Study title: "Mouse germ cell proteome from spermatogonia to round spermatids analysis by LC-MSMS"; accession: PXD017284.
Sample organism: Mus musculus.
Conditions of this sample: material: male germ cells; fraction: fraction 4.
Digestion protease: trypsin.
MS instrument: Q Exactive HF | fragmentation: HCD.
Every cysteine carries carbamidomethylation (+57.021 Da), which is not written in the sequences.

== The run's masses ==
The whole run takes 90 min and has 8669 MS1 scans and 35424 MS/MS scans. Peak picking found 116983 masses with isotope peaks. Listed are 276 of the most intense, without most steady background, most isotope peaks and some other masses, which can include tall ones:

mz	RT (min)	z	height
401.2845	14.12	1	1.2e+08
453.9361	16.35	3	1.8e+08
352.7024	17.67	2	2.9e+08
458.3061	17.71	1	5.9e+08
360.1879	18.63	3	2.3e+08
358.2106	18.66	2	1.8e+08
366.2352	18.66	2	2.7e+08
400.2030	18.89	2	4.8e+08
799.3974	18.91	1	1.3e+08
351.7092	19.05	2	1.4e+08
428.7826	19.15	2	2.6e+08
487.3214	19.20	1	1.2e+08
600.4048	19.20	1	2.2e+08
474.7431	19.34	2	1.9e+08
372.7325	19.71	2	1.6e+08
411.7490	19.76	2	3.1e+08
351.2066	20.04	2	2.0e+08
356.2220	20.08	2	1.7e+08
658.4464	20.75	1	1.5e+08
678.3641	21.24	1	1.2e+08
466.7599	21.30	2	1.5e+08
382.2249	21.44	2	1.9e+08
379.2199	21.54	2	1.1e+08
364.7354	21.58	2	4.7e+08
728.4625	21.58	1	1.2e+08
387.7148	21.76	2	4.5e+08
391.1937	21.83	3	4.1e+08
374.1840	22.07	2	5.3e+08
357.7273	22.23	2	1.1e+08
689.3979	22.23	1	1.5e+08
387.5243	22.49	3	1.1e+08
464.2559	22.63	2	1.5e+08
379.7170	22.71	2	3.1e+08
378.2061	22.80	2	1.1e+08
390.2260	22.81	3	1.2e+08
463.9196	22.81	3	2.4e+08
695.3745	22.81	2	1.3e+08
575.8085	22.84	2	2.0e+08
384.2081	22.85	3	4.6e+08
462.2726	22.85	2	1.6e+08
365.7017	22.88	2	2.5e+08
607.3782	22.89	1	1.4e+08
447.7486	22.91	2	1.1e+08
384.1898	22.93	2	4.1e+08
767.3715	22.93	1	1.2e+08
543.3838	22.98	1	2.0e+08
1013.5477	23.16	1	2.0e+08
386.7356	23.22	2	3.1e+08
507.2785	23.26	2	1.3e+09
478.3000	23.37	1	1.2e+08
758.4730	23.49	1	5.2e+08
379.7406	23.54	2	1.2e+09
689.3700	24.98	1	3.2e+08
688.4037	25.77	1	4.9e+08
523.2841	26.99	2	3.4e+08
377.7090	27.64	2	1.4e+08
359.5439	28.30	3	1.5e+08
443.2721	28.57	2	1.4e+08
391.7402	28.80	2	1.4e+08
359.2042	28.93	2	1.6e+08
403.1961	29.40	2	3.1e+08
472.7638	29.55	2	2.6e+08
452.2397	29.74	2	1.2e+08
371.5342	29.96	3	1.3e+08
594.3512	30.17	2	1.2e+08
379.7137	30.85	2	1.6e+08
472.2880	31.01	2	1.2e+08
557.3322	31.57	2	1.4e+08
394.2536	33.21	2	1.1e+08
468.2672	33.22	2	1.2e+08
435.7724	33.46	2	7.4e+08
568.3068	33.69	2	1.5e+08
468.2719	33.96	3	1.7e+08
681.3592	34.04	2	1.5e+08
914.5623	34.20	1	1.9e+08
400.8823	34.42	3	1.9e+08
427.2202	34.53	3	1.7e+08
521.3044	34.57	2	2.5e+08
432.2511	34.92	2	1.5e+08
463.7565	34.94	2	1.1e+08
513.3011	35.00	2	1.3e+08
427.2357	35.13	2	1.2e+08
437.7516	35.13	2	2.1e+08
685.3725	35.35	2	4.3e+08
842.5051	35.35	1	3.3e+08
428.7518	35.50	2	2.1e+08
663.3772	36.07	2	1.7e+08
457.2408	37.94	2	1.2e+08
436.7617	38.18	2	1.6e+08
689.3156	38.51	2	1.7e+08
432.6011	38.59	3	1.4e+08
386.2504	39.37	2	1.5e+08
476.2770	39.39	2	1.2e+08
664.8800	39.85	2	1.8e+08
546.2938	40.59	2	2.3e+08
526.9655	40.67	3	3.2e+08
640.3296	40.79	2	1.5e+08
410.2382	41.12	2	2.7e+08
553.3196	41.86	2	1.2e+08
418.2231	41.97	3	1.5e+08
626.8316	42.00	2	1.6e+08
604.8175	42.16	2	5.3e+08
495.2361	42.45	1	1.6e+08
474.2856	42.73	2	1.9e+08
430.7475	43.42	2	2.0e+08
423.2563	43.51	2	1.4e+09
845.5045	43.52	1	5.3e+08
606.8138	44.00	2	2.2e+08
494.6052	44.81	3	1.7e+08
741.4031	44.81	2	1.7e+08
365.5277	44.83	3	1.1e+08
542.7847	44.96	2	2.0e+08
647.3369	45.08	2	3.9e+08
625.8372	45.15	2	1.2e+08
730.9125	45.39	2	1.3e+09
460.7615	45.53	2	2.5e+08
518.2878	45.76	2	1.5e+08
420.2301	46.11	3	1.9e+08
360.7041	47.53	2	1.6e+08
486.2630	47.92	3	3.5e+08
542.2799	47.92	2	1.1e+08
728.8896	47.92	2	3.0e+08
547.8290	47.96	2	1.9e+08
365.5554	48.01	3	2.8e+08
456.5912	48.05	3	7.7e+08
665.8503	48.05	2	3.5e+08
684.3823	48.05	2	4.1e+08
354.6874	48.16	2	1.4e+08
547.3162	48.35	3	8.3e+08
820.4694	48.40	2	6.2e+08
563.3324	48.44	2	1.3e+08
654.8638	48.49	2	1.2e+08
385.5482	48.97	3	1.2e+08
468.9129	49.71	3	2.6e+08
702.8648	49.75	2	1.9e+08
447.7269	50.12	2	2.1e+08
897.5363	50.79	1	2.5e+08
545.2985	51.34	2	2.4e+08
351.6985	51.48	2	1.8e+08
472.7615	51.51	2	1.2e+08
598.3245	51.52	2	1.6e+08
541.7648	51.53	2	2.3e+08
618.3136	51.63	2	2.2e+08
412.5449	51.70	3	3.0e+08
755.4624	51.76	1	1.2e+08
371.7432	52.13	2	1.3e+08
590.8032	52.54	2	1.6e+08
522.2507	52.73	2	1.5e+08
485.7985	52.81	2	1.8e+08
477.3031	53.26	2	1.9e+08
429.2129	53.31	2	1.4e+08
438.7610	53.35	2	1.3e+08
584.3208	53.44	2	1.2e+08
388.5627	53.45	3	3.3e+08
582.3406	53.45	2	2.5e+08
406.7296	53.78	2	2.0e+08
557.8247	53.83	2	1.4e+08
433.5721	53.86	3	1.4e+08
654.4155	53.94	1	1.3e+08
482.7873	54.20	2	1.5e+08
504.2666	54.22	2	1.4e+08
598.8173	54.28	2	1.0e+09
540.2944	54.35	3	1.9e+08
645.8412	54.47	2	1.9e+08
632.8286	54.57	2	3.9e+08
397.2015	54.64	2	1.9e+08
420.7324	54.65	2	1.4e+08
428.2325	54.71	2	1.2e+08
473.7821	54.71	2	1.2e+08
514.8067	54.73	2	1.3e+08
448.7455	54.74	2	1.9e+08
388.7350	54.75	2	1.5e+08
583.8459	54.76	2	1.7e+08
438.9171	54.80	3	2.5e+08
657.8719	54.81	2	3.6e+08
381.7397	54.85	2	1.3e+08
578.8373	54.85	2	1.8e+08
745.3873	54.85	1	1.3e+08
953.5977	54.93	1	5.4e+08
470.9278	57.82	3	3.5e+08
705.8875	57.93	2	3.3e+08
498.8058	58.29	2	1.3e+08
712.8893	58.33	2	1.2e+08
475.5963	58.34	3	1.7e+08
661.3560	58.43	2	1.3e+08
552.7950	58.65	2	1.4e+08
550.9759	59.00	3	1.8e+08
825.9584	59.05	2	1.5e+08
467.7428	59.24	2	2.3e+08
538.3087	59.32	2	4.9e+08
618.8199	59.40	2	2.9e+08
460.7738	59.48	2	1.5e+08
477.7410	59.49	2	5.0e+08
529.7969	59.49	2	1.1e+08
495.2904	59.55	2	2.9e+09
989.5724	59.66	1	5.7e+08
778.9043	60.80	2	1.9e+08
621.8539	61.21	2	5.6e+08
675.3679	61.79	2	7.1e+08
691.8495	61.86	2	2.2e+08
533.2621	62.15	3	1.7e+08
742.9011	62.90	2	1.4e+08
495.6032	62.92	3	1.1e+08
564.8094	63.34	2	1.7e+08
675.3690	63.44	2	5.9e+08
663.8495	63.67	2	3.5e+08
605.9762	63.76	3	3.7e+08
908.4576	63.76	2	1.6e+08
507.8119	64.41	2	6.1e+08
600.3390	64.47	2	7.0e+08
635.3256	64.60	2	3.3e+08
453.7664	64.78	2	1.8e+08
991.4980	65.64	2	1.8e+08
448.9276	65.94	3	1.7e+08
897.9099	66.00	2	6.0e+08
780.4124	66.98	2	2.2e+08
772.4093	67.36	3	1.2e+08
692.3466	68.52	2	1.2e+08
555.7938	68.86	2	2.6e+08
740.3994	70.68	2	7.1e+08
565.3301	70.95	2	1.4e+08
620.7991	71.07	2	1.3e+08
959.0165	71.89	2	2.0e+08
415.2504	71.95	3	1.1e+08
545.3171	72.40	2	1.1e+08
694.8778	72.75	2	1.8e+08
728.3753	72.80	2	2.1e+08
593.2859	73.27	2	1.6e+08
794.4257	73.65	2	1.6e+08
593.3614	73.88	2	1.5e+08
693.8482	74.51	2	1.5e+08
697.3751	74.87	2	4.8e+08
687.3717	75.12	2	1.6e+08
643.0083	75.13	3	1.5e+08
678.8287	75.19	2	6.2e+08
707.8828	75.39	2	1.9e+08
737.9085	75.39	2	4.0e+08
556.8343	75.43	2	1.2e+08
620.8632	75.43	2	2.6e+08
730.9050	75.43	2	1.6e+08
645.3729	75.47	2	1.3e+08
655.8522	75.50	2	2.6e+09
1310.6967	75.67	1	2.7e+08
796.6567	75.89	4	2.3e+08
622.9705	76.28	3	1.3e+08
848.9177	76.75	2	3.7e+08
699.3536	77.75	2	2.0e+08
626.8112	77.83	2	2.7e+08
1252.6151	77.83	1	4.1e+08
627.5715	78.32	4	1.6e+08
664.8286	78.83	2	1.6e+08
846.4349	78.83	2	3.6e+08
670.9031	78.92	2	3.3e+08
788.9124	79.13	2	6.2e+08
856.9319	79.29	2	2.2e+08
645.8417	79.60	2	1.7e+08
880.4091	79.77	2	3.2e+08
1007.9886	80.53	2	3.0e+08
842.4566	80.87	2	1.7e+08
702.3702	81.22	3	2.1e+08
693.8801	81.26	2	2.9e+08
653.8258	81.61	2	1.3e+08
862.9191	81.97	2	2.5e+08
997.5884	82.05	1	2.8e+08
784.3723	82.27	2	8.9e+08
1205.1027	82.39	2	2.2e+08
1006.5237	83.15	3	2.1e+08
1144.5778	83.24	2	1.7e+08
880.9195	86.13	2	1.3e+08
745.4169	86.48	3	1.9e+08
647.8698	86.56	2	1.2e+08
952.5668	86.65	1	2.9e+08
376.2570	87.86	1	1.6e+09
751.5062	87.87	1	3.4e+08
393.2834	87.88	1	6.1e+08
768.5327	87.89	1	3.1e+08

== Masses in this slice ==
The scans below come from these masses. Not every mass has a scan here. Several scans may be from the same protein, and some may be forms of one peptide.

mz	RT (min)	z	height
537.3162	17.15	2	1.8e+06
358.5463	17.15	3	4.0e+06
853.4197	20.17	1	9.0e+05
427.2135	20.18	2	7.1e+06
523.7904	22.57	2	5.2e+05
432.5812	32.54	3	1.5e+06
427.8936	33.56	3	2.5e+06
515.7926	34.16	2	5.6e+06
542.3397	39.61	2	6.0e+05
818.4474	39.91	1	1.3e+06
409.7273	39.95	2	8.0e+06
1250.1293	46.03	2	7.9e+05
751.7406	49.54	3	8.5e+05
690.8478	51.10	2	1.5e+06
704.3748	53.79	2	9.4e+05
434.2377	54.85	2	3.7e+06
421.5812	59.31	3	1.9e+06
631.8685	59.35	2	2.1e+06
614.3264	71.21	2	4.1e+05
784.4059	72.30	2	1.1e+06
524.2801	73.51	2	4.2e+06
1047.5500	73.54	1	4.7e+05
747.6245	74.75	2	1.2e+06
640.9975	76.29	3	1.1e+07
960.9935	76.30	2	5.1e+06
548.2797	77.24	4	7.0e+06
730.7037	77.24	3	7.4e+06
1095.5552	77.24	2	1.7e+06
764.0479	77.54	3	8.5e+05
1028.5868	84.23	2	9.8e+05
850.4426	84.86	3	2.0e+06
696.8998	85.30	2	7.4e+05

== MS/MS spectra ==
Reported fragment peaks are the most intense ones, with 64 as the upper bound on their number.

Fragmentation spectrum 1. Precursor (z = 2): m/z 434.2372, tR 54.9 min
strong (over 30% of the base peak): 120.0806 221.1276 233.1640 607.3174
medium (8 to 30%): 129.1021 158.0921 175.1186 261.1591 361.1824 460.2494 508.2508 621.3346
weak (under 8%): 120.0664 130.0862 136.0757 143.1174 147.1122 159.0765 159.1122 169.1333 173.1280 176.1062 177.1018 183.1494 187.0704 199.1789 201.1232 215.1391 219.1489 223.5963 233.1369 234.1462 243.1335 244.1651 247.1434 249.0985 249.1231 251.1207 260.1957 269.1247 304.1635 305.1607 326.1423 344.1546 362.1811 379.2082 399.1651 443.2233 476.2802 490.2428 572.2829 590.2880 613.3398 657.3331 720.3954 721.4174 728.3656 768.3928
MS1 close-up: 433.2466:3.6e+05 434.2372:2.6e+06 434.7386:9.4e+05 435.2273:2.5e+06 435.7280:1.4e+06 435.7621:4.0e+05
Marked peaks:
- 175.1186: y1 +R
- 304.1635: y2 +E
- 361.1824: y3 +G
- 460.2494: y4 +V
- 607.3174: y5 +F
- 720.3954: y6 +L
- 261.1591: b2 +FL
- 158.0921: y1-NH3
- 344.1546: y3-NH3
- 443.2233: y4-NH3
- 590.2880: y5-NH3
- 233.1640: a2
- 159.0765: int(GE-CO)
- 187.0704: int(GE)
- 219.1489: int(FV-CO)
- 247.1434: int(FV)
- 120.0806: Imm-F
Candidate: FLFVGER
Certainty: 99%

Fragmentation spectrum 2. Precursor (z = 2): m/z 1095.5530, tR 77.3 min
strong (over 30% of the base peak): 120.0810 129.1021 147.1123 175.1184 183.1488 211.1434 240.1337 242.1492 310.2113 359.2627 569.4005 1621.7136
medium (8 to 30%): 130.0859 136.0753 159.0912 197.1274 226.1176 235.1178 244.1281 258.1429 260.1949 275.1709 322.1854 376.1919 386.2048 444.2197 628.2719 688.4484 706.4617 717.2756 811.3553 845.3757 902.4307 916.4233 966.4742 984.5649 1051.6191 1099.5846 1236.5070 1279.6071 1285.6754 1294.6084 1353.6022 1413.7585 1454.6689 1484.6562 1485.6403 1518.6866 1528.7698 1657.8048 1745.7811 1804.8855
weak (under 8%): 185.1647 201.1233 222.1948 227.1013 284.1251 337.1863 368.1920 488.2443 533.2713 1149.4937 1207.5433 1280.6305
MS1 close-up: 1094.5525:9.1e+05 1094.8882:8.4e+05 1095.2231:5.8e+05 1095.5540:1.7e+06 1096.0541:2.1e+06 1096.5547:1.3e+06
Marked peaks:
- 147.1123: y1 +K
- 260.1949: y2 +L
- 359.2627: y3 +V
- 569.4005: y5 +PI
- 706.4617: y6 +H
- 984.5649: y8 +FM
- 1099.5846: y9 +D
- 1285.6754: y10 +W
- 1413.7585: y11 +K
- 1528.7698: y12 +D
- 1804.8855: y14 +FE
- 258.1429: b3 +GSL
- 386.2048: b4 +Q
- 533.2713: b5 +F
- 1353.6022: b11
- 1484.6562: b12 +M
- 1621.7136: b13 +H
- 811.3553: b13++
- 916.4233: b15++ +PI
- 129.1021: y1-H2O
- 130.0859: y1-NH3
- 240.1337: b3-H2O
- 368.1920: b4-H2O
- 183.1488: int(PI-CO)
- 201.1233: int(SL)
- 211.1434: int(PI)
- 235.1178: int(HP)
- 242.1492: int(LQ)
- 244.1281: int(DK)
- 310.2113: int(PIV)
- 120.0810: Imm-F
- 159.0912: Imm-W
Candidate: GSLQFEDKWDFMHPIVLK
Certainty: 99%

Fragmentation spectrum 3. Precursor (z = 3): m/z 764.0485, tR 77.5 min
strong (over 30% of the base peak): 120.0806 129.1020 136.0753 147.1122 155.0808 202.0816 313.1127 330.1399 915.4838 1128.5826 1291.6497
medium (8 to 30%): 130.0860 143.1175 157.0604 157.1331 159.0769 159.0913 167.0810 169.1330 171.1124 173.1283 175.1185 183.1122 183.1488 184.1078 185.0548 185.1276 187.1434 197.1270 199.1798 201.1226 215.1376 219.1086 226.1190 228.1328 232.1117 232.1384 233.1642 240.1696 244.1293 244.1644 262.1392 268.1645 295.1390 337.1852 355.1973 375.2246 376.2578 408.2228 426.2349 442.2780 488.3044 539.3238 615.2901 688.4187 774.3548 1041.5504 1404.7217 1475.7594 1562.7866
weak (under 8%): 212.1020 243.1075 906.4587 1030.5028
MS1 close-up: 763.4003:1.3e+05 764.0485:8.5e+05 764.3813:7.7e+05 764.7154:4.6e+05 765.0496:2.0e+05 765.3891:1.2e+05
Marked peaks:
- 147.1122: y1 +K
- 262.1392: y2 +D
- 375.2246: y3 +L
- 488.3044: y4 +L
- 688.4187: y6 +SL
- 1041.5504: y9 +SEH
- 1128.5826: y10 +S
- 1291.6497: y11 +Y
- 1404.7217: y12 +L
- 1475.7594: y13 +A
- 1562.7866: y14 +S
- 915.4838: y17++ +PGL
- 202.0816: b2 +SN
- 330.1399: b3 +Q
- 129.1020: y1-H2O
- 130.0860: y1-NH3
- 244.1293: y2-H2O
- 185.0548: b2-NH3
- 313.1127: b3-NH3
- 143.1175: int(GL-CO)
- 155.0808: int(PG)
- 157.1331: int(AL-CO)
- 159.0769: int(SA)
- 171.1124: int(GL)
- 173.1283: int(LS-CO)
- 183.1122: int(LS-H2O)
- 185.1276: int(AL)
- 201.1226: int(LS)
- 243.1075: int(NQ)
- 268.1645: int(PGL)
- 355.1973: int(PGLS)
- 426.2349: int(PGLSA)
- 136.0753: Imm-Y
Candidate: SNQMPGLSALYSSEHSLLLDK
Certainty: 99%

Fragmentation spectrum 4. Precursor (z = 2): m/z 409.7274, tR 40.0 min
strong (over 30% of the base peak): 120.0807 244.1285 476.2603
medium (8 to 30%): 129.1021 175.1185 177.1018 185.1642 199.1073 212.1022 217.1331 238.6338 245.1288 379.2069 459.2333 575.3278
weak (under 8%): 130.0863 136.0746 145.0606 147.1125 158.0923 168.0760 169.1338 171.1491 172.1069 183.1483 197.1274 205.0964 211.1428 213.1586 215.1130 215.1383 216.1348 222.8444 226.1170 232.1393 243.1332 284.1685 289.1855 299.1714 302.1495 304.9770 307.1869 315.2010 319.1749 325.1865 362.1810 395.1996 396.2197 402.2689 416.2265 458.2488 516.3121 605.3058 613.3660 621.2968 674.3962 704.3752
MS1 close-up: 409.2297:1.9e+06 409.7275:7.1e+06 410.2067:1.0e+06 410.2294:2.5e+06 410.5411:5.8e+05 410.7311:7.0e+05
Marked peaks:
- 175.1185: y1 +R
- 232.1393: y2 +G
- 379.2069: y3 +F
- 476.2603: y4 +P
- 238.6338: y4++
- 575.3278: y5 +V
- 674.3962: y6 +V
- 145.0606: b2 +SG
- 244.1285: b3 +V
- 158.0923: y1-NH3
- 215.1130: y2-NH3
- 362.1810: y3-NH3
- 458.2488: y4-H2O
- 459.2333: y4-NH3
- 226.1170: b3-H2O
- 325.1865: b4-H2O
- 216.1348: a3
- 169.1338: int(VP-CO)
- 177.1018: int(FG-CO)
- 197.1274: int(VP)
- 205.0964: int(FG)
- 217.1331: int(PF-CO)
- 245.1288: int(PF)
- 302.1495: int(PFG)
- 120.0807: Imm-F
Candidate: SGVVPFGR
Certainty: 99%

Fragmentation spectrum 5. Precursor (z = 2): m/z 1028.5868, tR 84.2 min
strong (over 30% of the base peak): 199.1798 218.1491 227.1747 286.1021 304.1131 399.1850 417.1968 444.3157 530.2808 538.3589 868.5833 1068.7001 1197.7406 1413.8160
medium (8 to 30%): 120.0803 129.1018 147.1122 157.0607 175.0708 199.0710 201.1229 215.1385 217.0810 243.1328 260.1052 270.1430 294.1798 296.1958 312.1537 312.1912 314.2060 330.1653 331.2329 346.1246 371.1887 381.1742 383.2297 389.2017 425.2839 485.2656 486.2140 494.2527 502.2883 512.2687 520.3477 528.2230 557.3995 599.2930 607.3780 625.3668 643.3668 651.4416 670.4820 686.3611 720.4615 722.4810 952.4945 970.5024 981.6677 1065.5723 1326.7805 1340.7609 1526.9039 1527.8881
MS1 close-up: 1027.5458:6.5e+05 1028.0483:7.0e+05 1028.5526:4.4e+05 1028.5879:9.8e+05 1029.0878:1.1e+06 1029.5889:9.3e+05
Marked peaks:
- 147.1122: y1 +K
- 218.1491: y2 +A
- 331.2329: y3 +I
- 444.3157: y4 +L
- 557.3995: y5 +L
- 670.4820: y6 +L
- 868.5833: y8 +PT
- 981.6677: y9 +L
- 1068.7001: y10 +S
- 1197.7406: y11 +E
- 1326.7805: y12 +E
- 1413.8160: y13 +S
- 1526.9039: y14 +L
- 227.1747: b2 +IL
- 314.2060: b3 +S
- 530.2808: b5 +SE
- 643.3668: b6 +L
- 129.1018: y1-H2O
- 201.1229: y2-NH3
- 296.1958: b3-H2O
- 383.2297: b4-H2O
- 512.2687: b5-H2O
- 199.1798: a2
- 502.2883: a5
- 157.0607: int(SS-H2O)
- 175.0708: int(SS)
- 199.0710: int(SE-H2O)
- 215.1385: int(TL)
- 217.0810: int(SE)
- 243.1328: int(EL)
- 286.1021: int(SSE-H2O)
- 294.1798: int(LPT-H2O)
- 304.1131: int(SSE)
- 312.1537: int(SEL-H2O)
- 312.1912: int(LPT)
- 330.1653: int(SEL)
- 346.1246: int(SEE)
- 417.1968: int(LSSE)
- 538.3589: int(PTLLL)
- 651.4416: int(PTLLLI)
Candidate: ILSSELSEESLPTLLLIAK
Certainty: 99%

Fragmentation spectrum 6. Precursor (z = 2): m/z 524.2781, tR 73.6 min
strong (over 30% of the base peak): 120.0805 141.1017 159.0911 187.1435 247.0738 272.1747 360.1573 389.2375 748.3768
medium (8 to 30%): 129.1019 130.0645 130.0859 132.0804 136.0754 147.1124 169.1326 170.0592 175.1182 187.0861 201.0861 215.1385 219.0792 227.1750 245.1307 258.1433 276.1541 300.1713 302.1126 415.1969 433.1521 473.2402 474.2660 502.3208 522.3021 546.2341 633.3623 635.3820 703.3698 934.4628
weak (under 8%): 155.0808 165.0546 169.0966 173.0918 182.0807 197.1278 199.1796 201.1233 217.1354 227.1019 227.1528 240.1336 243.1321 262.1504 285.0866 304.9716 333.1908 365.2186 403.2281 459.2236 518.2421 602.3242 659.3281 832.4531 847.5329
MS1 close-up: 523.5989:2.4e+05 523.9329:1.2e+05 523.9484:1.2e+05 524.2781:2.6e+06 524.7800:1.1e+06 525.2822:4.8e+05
Marked peaks:
- 147.1124: y1 +K
- 276.1541: y2 +E
- 389.2375: y3 +L
- 502.3208: y4 +L
- 633.3623: y5 +M
- 748.3768: y6 +D
- 934.4628: y7 +W
- 300.1713: b2 +IW
- 415.1969: b3 +D
- 546.2341: b4 +M
- 659.3281: b5 +L
- 129.1019: y1-H2O
- 130.0859: y1-NH3
- 258.1433: y2-H2O
- 459.2236: y7-NH3++
- 272.1747: a2
- 518.2421: a4
- 360.1573: int(DML)
- 433.1521: int(WDM)
- 473.2402: int(DMLL)
- 159.0911: Imm-W
Candidate: IWDMLLEK
Certainty: 99%

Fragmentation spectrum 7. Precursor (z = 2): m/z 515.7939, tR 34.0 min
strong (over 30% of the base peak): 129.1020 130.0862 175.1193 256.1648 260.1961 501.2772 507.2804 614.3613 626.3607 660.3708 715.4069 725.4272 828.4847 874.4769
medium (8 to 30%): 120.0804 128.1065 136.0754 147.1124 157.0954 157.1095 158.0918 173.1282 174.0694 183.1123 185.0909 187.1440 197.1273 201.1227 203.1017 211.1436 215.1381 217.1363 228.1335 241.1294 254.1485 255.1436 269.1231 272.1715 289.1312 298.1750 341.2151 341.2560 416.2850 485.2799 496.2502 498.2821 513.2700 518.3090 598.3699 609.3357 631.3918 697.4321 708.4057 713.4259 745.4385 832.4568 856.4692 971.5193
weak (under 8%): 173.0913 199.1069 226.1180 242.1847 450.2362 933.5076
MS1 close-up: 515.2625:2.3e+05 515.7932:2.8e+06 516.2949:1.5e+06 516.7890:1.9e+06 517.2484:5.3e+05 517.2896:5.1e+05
Marked peaks:
- 175.1193: y1 +R
- 518.3090: y4 +LVM
- 631.3918: y5 +I
- 745.4385: y6 +N
- 874.4769: y7 +E
- 513.2700: b4
- 626.3607: b5 +L
- 725.4272: b6 +V
- 856.4692: b7 +M
- 157.1095: y1-H2O
- 158.0918: y1-NH3
- 289.1312: y2-NH3
- 501.2772: y4-NH3
- 614.3613: y5-NH3
- 269.1231: b2-NH3
- 496.2502: b4-NH3
- 609.3357: b5-NH3
- 708.4057: b6-NH3
- 485.2799: a4
- 697.4321: a6
- 507.2804: p-NH3++
- 341.2151: int(NIL)
Candidate: RENILVMR
Certainty: 99%
Probably mixed in: VTATPLMTAK (2+), giving y1 147.1124, b2 201.1227, y4 450.2362, y6 660.3708, y8 832.4568, y9 933.5076

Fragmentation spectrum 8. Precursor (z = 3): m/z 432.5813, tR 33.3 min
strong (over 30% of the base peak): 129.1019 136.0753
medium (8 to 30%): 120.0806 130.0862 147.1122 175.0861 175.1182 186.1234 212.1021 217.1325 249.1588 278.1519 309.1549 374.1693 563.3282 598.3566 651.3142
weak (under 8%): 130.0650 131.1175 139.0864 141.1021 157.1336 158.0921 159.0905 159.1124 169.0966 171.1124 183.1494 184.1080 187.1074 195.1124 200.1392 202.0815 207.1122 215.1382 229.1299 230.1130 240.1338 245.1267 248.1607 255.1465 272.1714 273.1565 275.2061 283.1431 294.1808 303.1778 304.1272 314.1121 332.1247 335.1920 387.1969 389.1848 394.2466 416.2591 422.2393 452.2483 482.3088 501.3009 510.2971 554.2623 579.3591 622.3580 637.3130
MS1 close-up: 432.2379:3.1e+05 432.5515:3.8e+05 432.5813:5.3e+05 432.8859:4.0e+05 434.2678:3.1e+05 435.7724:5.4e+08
Marked peaks:
- 147.1122: y1 +K
- 275.2061: y2 +K
- 501.3009: y4 +PE
- 598.3566: y5 +P
- 510.2971: y9++
- 129.1019: y1-H2O
- 130.0862: y1-NH3
- 249.1588: a2
- 309.1549: int(PPN)
- 422.2393: int(IPPN)
- 452.2483: int(PPEK)
- 136.0753: Imm-Y
Candidate: YIPPNLPPEKK
Certainty: 99%

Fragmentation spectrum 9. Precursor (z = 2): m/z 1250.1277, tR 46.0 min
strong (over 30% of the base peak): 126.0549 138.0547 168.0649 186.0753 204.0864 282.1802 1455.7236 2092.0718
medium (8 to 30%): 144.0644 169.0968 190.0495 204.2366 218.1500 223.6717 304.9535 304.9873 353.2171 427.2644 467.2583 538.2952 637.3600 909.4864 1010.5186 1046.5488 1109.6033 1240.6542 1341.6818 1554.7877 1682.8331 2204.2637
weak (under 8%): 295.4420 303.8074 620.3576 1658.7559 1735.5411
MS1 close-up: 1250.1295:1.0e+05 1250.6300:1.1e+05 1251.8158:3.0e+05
Marked peaks: no assignments
Candidate: none found

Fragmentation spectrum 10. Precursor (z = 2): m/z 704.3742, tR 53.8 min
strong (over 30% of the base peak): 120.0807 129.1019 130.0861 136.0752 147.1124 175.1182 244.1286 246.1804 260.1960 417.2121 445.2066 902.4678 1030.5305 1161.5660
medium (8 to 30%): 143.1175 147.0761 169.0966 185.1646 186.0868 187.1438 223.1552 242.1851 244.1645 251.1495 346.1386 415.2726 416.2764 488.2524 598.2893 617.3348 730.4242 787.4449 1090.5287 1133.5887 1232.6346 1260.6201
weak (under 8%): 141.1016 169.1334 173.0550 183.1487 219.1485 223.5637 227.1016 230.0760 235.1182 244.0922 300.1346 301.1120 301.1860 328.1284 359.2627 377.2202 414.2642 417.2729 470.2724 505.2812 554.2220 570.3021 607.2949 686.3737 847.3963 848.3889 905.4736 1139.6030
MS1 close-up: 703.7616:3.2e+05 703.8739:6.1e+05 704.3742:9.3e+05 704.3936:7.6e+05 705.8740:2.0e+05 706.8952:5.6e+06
Marked peaks:
- 147.1124: y1 +K
- 246.1804: y2 +V
- 377.2202: y3 +M
- 505.2812: y4 +Q
- 470.2724: b4
- 617.3348: b5 +F
- 730.4242: b6 +L
- 787.4449: b7 +G
- 902.4678: b8 +D
- 1030.5305: b9 +Q
- 1161.5660: b10 +M
- 1260.6201: b11 +V
- 129.1019: y1-H2O
- 130.0861: y1-NH3
- 488.2524: y4-NH3
- 1232.6346: y11-H2O
- 301.1120: int(GDQ)
- 120.0807: Imm-F
Candidate: RLAEFLGDQMVK as its M+1 isotope
Certainty: 99%

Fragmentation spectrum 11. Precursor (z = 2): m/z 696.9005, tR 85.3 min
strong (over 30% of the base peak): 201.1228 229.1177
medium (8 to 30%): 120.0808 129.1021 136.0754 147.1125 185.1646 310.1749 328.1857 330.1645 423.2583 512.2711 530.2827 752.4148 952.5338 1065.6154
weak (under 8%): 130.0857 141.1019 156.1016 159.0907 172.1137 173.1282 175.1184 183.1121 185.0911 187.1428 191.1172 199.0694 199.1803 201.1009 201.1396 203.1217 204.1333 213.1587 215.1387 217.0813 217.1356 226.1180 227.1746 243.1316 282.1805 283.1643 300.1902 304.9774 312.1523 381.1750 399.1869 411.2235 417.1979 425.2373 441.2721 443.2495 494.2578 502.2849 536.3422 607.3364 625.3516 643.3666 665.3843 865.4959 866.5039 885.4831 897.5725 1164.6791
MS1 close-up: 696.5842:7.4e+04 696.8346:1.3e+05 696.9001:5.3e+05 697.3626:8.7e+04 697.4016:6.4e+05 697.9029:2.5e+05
Marked peaks:
- 147.1125: y1 +K
- 310.1749: y2 +Y
- 423.2583: y3 +L
- 536.3422: y4 +I
- 665.3843: y5 +E
- 752.4148: y6 +S
- 865.4959: y7 +L
- 952.5338: y8 +S
- 1065.6154: y9 +I
- 1164.6791: y10 +V
- 229.1177: b2 +DL
- 328.1857: b3 +V
- 441.2721: b4 +I
- 129.1021: y1-H2O
- 130.0857: y1-NH3
- 201.1228: a2
- 300.1902: a3
- 185.1646: int(LV-CO)
- 199.0694: int(SE-H2O)
- 199.1803: int(IL-CO)
- 213.1587: int(LV)
- 215.1387: int(EI-CO)
- 217.0813: int(SE)
- 227.1746: int(IL)
- 243.1316: int(EI)
- 312.1523: int(LSE-H2O)
- 330.1645: int(LSE)
- 417.1979: int(SLSE)
- 443.2495: int(LSEI)
- 136.0754: Imm-Y
- 866.5039: y7 M+1
Candidate: DLVISLSEILYK
Certainty: 99%

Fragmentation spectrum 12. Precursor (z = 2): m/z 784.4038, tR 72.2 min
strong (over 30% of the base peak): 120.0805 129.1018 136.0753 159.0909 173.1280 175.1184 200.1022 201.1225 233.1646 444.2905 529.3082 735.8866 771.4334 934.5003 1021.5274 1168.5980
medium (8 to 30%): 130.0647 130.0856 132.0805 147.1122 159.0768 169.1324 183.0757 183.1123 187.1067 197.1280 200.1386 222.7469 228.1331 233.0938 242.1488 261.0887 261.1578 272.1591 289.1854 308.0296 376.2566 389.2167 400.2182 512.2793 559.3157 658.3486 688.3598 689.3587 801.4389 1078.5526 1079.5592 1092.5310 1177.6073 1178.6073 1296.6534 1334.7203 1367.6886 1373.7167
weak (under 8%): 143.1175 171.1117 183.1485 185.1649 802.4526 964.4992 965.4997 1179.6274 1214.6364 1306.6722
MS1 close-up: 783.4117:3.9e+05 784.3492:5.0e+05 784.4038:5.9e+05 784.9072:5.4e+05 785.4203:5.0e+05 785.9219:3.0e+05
Marked peaks:
- 175.1184: y1 +R
- 529.3082: y5
- 658.3486: y6 +E
- 771.4334: y7 +L
- 934.5003: y8 +Y
- 1021.5274: y9 +S
- 1168.5980: y10 +F
- 1296.6534: y11 +Q
- 1367.6886: y12 +A
- 201.1225: b2 +SL
- 272.1591: b3 +A
- 400.2182: b4 +Q
- 512.2793: y5-NH3
- 183.1123: b2-H2O
- 173.1280: a2
- 200.1022: int(AQ)
- 120.0805: Imm-F
- 136.0753: Imm-Y
Candidate: SLAQFSYLEPGSIR
Certainty: 99%

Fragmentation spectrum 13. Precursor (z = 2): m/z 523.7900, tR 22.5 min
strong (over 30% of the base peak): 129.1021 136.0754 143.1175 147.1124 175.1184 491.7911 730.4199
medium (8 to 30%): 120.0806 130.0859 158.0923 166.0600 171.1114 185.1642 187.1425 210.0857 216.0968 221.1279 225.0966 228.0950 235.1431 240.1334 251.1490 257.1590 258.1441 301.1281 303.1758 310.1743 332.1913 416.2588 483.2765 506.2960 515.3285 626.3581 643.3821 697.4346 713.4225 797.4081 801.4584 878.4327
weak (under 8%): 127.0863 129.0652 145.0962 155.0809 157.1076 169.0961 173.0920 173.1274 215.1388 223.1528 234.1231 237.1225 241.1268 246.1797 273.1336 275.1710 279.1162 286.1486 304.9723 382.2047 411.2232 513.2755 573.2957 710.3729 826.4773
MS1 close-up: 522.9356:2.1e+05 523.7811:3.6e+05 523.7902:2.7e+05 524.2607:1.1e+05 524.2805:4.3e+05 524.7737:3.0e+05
Relative to scan 7, the neutral mass is about 15.99 Da heavier. The peaks in common include scan 7's b4, b5 and y1.
Marked peaks:
- 175.1184: y1 +R
- 286.1486: b2 +RE
- 513.2755: b4 +NI
- 626.3581: b5 +L
- 157.1076: y1-H2O
- 158.0923: y1-NH3
- 697.4346: y6-CH4SO
- 826.4773: y7-CH4SO
- 491.7911: p-CH4SO++
Candidate: RENILVM(ox)R
Certainty: 90%

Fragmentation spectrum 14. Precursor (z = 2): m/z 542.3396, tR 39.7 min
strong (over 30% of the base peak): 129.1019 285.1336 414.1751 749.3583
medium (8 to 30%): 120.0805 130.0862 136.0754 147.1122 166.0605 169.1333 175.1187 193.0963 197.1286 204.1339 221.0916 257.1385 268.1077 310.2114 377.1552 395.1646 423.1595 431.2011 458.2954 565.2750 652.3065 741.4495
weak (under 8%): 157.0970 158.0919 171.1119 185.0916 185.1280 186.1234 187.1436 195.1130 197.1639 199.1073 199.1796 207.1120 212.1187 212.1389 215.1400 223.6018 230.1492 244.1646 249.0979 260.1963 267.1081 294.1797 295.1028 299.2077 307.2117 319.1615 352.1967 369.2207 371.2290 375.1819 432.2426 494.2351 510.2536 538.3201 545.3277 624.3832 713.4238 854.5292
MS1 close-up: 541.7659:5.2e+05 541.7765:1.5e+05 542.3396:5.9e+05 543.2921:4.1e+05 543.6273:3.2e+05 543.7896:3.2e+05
Marked peaks:
- 147.1122: y1 +K
- 204.1339: y2 +G
- 319.1615: y3 +D
- 432.2426: y4 +L
- 545.3277: y5 +I
- 741.4495: y7 +PV
- 371.2290: y7++
- 854.5292: y8 +I
- 230.1492: b2 +KT
- 129.1019: y1-H2O
- 130.0862: y1-NH3
- 186.1234: y2-H2O
- 212.1389: b2-H2O
Candidate: KTIPVILDGK
Certainty: 90%

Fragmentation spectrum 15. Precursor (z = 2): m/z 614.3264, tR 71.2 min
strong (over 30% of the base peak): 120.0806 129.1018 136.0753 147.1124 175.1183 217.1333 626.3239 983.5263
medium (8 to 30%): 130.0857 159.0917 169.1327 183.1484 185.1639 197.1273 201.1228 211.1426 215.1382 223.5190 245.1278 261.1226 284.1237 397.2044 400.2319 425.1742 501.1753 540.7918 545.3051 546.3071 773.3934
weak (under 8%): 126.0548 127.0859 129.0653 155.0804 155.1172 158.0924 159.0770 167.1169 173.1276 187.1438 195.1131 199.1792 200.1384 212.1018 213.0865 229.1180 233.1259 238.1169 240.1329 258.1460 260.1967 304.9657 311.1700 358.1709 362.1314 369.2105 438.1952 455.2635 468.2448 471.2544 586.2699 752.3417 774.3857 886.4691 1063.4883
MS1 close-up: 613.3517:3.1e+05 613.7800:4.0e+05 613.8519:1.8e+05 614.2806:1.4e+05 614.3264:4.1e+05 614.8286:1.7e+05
Marked peaks:
- 175.1183: y1 +R
- 400.2319: y4 +GPA
- 626.3239: y6 +PE
- 773.3934: y7 +F
- 886.4691: y8 +L
- 983.5263: y9 +P
- 540.7918: y10++ +P
- 245.1278: b2 +FP
- 455.2635: b4 +PL
- 158.0924: y1-NH3
- 217.1333: a2
- 127.0859: int(GP-CO)
- 155.0804: int(GP)
- 167.1169: int(PP-CO)
- 183.1484: int(PL-CO)
- 195.1131: int(PP)
- 211.1426: int(PL)
- 284.1237: int(PEG)
- 120.0806: Imm-F
Candidate: FPPLFPEGPAR
Certainty: 99%

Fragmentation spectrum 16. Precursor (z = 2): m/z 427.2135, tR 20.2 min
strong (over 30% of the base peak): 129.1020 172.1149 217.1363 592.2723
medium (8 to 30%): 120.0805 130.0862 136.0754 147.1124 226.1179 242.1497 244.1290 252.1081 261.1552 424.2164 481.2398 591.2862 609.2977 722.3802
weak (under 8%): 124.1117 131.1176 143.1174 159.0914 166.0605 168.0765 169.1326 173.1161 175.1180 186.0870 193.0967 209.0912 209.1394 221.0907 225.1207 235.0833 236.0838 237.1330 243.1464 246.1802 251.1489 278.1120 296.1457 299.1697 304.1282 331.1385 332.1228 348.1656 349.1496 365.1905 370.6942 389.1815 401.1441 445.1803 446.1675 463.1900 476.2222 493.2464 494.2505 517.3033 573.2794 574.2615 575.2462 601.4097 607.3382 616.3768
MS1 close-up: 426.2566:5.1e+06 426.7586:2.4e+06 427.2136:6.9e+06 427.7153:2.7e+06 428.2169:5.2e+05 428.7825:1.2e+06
Marked peaks:
- 147.1124: y1 +K
- 261.1552: y2 +N
- 424.2164: y3 +Y
- 481.2398: y4 +G
- 609.2977: y5 +Q
- 722.3802: y6 +L
- 129.1020: y1-H2O
- 130.0862: y1-NH3
- 243.1464: y2-H2O
- 244.1290: y2-NH3
- 592.2723: y5-NH3
- 217.1363: a2
- 186.0870: int(QG)
- 193.0967: int(GY-CO)
- 221.0907: int(GY)
- 242.1497: int(LQ)
- 278.1120: int(YN)
- 299.1697: int(LQG)
- 349.1496: int(QGY)
- 463.1900: int(QGYN)
- 136.0754: Imm-Y
Candidate: MLQGYNK
Certainty: 99%

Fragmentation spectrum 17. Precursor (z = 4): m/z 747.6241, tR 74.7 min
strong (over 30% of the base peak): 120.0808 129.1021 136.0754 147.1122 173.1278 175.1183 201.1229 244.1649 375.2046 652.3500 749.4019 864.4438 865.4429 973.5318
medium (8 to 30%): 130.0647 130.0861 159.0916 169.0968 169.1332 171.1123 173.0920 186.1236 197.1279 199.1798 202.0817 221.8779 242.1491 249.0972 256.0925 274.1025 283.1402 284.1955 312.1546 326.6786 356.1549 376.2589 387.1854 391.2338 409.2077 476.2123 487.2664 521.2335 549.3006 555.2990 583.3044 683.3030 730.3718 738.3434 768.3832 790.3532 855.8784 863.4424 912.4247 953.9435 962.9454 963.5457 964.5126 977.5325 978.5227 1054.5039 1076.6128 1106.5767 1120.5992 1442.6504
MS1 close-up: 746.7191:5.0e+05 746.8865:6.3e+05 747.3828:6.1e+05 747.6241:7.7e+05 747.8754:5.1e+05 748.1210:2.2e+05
Marked peaks:
- 175.1183: y1 +R
- 555.2990: y5
- 652.3500: y6 +P
- 326.6786: y6++
- 749.4019: y7 +P
- 375.2046: y7++
- 1076.6128: y10 +ITL
- 201.1229: b2 +IS
- 173.1278: a2
- 312.1546: int(PVD)
- 409.2077: int(PPVD)
- 136.0754: Imm-Y
Candidate: ISPPVDHEYQYALEHMITLPPAAHTR as its M+1 isotope
Certainty: 90%

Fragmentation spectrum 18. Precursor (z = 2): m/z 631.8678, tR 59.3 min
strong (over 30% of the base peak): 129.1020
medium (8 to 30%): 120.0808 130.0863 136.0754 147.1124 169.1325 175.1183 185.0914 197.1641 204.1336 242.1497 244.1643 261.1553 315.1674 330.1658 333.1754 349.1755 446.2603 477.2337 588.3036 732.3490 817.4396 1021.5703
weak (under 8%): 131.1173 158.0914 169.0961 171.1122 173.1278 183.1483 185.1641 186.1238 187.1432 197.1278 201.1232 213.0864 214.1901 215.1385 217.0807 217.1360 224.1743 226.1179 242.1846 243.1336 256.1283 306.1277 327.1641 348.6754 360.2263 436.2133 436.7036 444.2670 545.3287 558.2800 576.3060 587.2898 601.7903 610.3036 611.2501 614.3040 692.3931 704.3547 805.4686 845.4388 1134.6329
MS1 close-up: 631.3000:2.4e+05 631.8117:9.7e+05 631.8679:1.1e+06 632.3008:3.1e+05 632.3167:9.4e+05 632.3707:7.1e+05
Marked peaks:
- 147.1124: y1 +K
- 204.1336: y2 +G
- 333.1754: y3 +E
- 446.2603: y4 +L
- 545.3287: y5 +V
- 692.3931: y6 +F
- 805.4686: y7 +L
- 1021.5703: y9 +SE
- 1134.6329: y10 +I
- 242.1846: b2 +KI
- 129.1020: y1-H2O
- 130.0863: y1-NH3
- 186.1238: y2-H2O
- 315.1674: y3-H2O
- 224.1743: b2-H2O
- 214.1901: a2
- 330.1658: int(ISE)
- 360.2263: int(LFV)
- 477.2337: int(SELF)
- 120.0808: Imm-F
Candidate: KISELFVLEGK
Certainty: 99%

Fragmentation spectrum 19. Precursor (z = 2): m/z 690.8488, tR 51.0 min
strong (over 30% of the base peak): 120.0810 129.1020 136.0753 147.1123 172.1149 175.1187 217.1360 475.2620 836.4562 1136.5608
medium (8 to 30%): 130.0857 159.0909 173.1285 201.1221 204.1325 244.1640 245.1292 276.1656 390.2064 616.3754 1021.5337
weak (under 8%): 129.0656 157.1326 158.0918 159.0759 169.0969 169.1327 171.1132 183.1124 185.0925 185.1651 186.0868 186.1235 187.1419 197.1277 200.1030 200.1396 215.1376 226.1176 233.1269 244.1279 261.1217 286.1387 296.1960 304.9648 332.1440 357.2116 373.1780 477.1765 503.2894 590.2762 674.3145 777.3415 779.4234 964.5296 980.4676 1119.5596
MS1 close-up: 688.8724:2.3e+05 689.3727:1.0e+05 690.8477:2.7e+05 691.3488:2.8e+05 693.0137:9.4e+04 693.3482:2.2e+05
Marked peaks:
- 175.1187: y1 +R
- 390.2064: y3 +TN
- 503.2894: y4 +I
- 616.3754: y5 +L
- 836.4562: y7 +GY
- 1021.5337: y9 +GQ
- 1136.5608: y10 +D
- 245.1292: b2 +MI
- 158.0918: y1-NH3
- 373.1780: y3-NH3
- 217.1360: a2
- 186.0868: int(GQ)
- 187.1419: int(IT-CO)
- 197.1277: int(IT-H2O)
- 215.1376: int(IT)
- 286.1387: int(IDG)
- 136.0753: Imm-Y
Candidate: MIDGQGYLITNR
Certainty: 99%

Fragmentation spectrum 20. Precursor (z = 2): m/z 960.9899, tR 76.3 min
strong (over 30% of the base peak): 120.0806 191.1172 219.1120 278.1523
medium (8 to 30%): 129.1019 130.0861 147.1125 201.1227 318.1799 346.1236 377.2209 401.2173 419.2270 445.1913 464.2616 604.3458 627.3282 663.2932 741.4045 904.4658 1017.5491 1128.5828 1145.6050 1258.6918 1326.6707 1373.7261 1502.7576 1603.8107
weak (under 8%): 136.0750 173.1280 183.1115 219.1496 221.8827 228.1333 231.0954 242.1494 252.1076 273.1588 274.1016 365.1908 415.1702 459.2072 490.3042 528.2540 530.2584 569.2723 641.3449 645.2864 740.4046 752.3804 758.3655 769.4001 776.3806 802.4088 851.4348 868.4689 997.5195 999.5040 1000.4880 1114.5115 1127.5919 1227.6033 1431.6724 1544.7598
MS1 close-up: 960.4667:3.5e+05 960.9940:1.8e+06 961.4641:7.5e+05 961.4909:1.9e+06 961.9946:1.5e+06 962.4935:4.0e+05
Marked peaks:
- 147.1125: y1 +K
- 278.1523: y2 +M
- 377.2209: y3 +V
- 490.3042: y4 +L
- 604.3458: y5 +N
- 741.4045: y6 +H
- 904.4658: y7 +Y
- 1017.5491: y8 +L
- 1145.6050: y9 +Q
- 1258.6918: y10 +I
- 1373.7261: y11 +D
- 1502.7576: y12 +E
- 1603.8107: y13 +T
- 802.4088: y13++
- 219.1120: b2 +AF
- 318.1799: b3 +V
- 419.2270: b4 +T
- 663.2932: b6 +ED
- 776.3806: b7 +I
- 1431.6724: b12
- 1544.7598: b13 +L
- 129.1019: y1-H2O
- 130.0861: y1-NH3
- 1128.5828: y9-NH3
- 401.2173: b4-H2O
- 530.2584: b5-H2O
- 645.2864: b6-H2O
- 758.3655: b7-H2O
- 999.5040: b9-H2O
- 1000.4880: b9-NH3
- 191.1172: a2
- 173.1280: int(VT-CO)
- 183.1115: int(VT-H2O)
- 201.1227: int(VT)
- 228.1333: int(NL)
- 231.0954: int(TE)
- 242.1494: int(IQ)
- 252.1076: int(HN)
- 346.1236: int(TED)
- 365.1908: int(HNL)
- 415.1702: int(YHN)
- 445.1913: int(VTED)
- 459.2072: int(TEDI)
- 464.2616: int(HNLV)
- 528.2540: int(LYHN)
- 120.0806: Imm-F
- 136.0750: Imm-Y
Candidate: AFVTEDIQLYHNLVMK
Certainty: 99%

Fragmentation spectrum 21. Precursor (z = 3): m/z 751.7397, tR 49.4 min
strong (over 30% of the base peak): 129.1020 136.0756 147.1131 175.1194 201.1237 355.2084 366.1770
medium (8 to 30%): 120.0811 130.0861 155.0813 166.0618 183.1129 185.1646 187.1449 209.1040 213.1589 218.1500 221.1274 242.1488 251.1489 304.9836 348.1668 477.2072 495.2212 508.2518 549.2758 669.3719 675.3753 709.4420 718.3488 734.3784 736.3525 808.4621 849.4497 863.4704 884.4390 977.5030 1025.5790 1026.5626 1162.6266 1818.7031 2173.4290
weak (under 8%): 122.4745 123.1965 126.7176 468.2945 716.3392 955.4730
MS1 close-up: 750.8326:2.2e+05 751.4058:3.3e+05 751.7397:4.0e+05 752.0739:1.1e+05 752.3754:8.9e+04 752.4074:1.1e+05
Marked peaks:
- 147.1131: y1 +K
- 218.1500: y2 +A
- 355.2084: y3 +H
- 468.2945: y4 +L
- 709.4420: y6 +LQ
- 1025.5790: y9 +STQ
- 1162.6266: y10 +H
- 675.3753: y17+++
- 366.1770: b3 +EVH
- 495.2212: b4 +E
- 736.3525: b6 +QL
- 849.4497: b7 +L
- 977.5030: b8 +Q
- 129.1020: y1-H2O
- 130.0861: y1-NH3
- 348.1668: b3-H2O
- 477.2072: b4-H2O
- 718.3488: b6-H2O
- 201.1237: a2
- 508.2518: int(HEQL)
Candidate: EVHEQLLQLHSTQLQLHAK as its M+1 isotope
Certainty: 99%

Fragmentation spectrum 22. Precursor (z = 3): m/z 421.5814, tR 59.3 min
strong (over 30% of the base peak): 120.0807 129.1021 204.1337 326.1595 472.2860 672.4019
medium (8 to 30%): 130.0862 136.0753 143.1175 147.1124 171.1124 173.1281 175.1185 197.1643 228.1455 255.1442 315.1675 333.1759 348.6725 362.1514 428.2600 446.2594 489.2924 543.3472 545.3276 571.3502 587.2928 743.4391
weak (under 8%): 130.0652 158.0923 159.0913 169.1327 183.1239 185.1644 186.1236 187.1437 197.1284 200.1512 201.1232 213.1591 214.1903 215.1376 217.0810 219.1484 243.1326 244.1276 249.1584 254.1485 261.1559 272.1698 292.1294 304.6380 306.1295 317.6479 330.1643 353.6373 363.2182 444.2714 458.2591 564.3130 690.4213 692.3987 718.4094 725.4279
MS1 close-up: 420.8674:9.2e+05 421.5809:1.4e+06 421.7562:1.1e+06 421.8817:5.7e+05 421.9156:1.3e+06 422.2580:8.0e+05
Same neutral mass as scan 18, at another charge and at about the same time. Shared peaks include scan 18's y1, y2, y3, y4, y5 and y6.
Marked peaks:
- 147.1124: y1 +K
- 204.1337: y2 +G
- 333.1759: y3 +E
- 446.2594: y4 +L
- 545.3276: y5 +V
- 692.3987: y6 +F
- 458.2591: b4
- 718.4094: b6 +LF
- 129.1021: y1-H2O
- 130.0862: y1-NH3
- 186.1236: y2-H2O
- 315.1675: y3-H2O
- 214.1903: a2
- 690.4213: a6
- 330.1643: int(ISE)
- 120.0807: Imm-F
Candidate: KISELFVLEGK
Certainty: 99%

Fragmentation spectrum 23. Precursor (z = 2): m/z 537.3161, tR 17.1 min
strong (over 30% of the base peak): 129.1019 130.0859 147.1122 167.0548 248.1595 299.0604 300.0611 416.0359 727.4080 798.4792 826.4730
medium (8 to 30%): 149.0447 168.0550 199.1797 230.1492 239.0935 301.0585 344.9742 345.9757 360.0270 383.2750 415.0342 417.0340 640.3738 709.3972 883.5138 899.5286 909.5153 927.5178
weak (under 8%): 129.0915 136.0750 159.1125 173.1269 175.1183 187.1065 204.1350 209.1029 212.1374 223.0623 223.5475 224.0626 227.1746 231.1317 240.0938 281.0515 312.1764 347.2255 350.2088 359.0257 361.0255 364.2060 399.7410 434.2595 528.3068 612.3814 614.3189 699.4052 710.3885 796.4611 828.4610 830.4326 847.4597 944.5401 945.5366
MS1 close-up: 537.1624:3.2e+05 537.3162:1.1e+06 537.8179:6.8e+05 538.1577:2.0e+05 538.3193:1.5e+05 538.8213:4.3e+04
Marked peaks:
- 147.1122: y1 +K
- 248.1595: y2 +T
- 347.2255: y3 +V
- 434.2595: y4 +S
- 847.4597: y7 +RQE
- 227.1746: b2 +LL
- 383.2750: b3 +R
- 640.3738: b5 +QE
- 727.4080: b6 +S
- 364.2060: b6++
- 826.4730: b7 +V
- 927.5178: b8 +T
- 129.1019: y1-H2O
- 130.0859: y1-NH3
- 230.1492: y2-H2O
- 231.1317: y2-NH3
- 830.4326: y7-NH3
- 312.1764: b5-NH3++
- 709.3972: b6-H2O
- 909.5153: b8-H2O
- 199.1797: a2
- 612.3814: a5
- 798.4792: a7
- 899.5286: a8
- 528.3068: p-H2O++
Candidate: LLRQESVTK
Certainty: 99%

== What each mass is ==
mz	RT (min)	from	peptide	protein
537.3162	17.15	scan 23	LLRQESVTK	Cul5
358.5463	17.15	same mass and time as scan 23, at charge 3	LLRQESVTK	Cul5
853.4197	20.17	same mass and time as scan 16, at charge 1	MLQGYNK	Gopc
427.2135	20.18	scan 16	MLQGYNK	Gopc
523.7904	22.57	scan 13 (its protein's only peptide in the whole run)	RENILVM(ox)R	Wtap (rests on one peptide)
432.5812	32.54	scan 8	YIPPNLPPEKK	Parg
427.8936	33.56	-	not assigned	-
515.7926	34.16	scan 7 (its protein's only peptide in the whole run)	RENILVMR	Wtap (rests on one peptide)
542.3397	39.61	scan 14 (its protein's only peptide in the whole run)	KTIPVILDGK	Ddx54 (rests on one peptide)
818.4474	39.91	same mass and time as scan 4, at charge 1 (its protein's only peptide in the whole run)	SGVVPFGR	Ezhip (rests on one peptide)
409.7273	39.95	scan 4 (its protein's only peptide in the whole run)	SGVVPFGR	Ezhip (rests on one peptide)
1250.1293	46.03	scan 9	not assigned	-
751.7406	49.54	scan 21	EVHEQLLQLHSTQLQLHAK as its M+1 isotope	Gopc
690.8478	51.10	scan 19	MIDGQGYLITNR	Pole
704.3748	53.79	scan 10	RLAEFLGDQMVK as its M+1 isotope	Pole
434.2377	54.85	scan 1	FLFVGER	Kntc1
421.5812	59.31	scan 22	KISELFVLEGK	Pole
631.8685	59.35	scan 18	KISELFVLEGK	Pole
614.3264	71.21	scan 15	FPPLFPEGPAR	Pole
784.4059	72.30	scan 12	SLAQFSYLEPGSIR	Pole
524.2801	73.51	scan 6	IWDMLLEK	Kntc1
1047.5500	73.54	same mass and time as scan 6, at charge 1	IWDMLLEK	Kntc1
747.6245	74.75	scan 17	ISPPVDHEYQYALEHMITLPPAAHTR as its M+1 isotope	Kntc1
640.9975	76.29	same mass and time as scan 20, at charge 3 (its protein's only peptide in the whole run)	AFVTEDIQLYHNLVMK	Selenom (rests on one peptide)
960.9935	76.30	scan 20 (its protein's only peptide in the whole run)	AFVTEDIQLYHNLVMK	Selenom (rests on one peptide)
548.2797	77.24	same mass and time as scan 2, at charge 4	GSLQFEDKWDFMHPIVLK	Cul5
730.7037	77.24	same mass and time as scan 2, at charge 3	GSLQFEDKWDFMHPIVLK	Cul5
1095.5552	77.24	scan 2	GSLQFEDKWDFMHPIVLK	Cul5
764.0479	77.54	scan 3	SNQMPGLSALYSSEHSLLLDK	Pole
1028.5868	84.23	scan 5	ILSSELSEESLPTLLLIAK	Kntc1
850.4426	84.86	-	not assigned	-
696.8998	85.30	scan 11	DLVISLSEILYK	Kntc1

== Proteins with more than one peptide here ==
- Scans 1, 5, 6, 11 and 17: 5 peptides of Kinetochore-associated protein 1 (Kntc1, Q8C3Y4). These scans cover residues 98-104, 1509-1520, 1564-1589, 1606-1624 and 1814-1821 of its 2207 residues.
- Scans 2 and 23: 2 peptides of Cullin-5 (Cul5, Q9D5V5). These scans cover residues 11-37 of its 780 residues.
- Scans 3, 10, 12, 15, 18, 19 and 22: 6 peptides of DNA polymerase epsilon catalytic subunit A (Pole, Q9WVF7). These scans cover residues 299-310, 695-705, 1059-1070, 1182-1192, 1471-1484 and 1519-1539 of its 2283 residues.
- Scans 16 and 21: 2 peptides of Golgi-associated PDZ and coiled-coil motif-containing protein (Gopc, Q8BH60). These scans cover residues 119-137 and 418-424 of its 463 residues.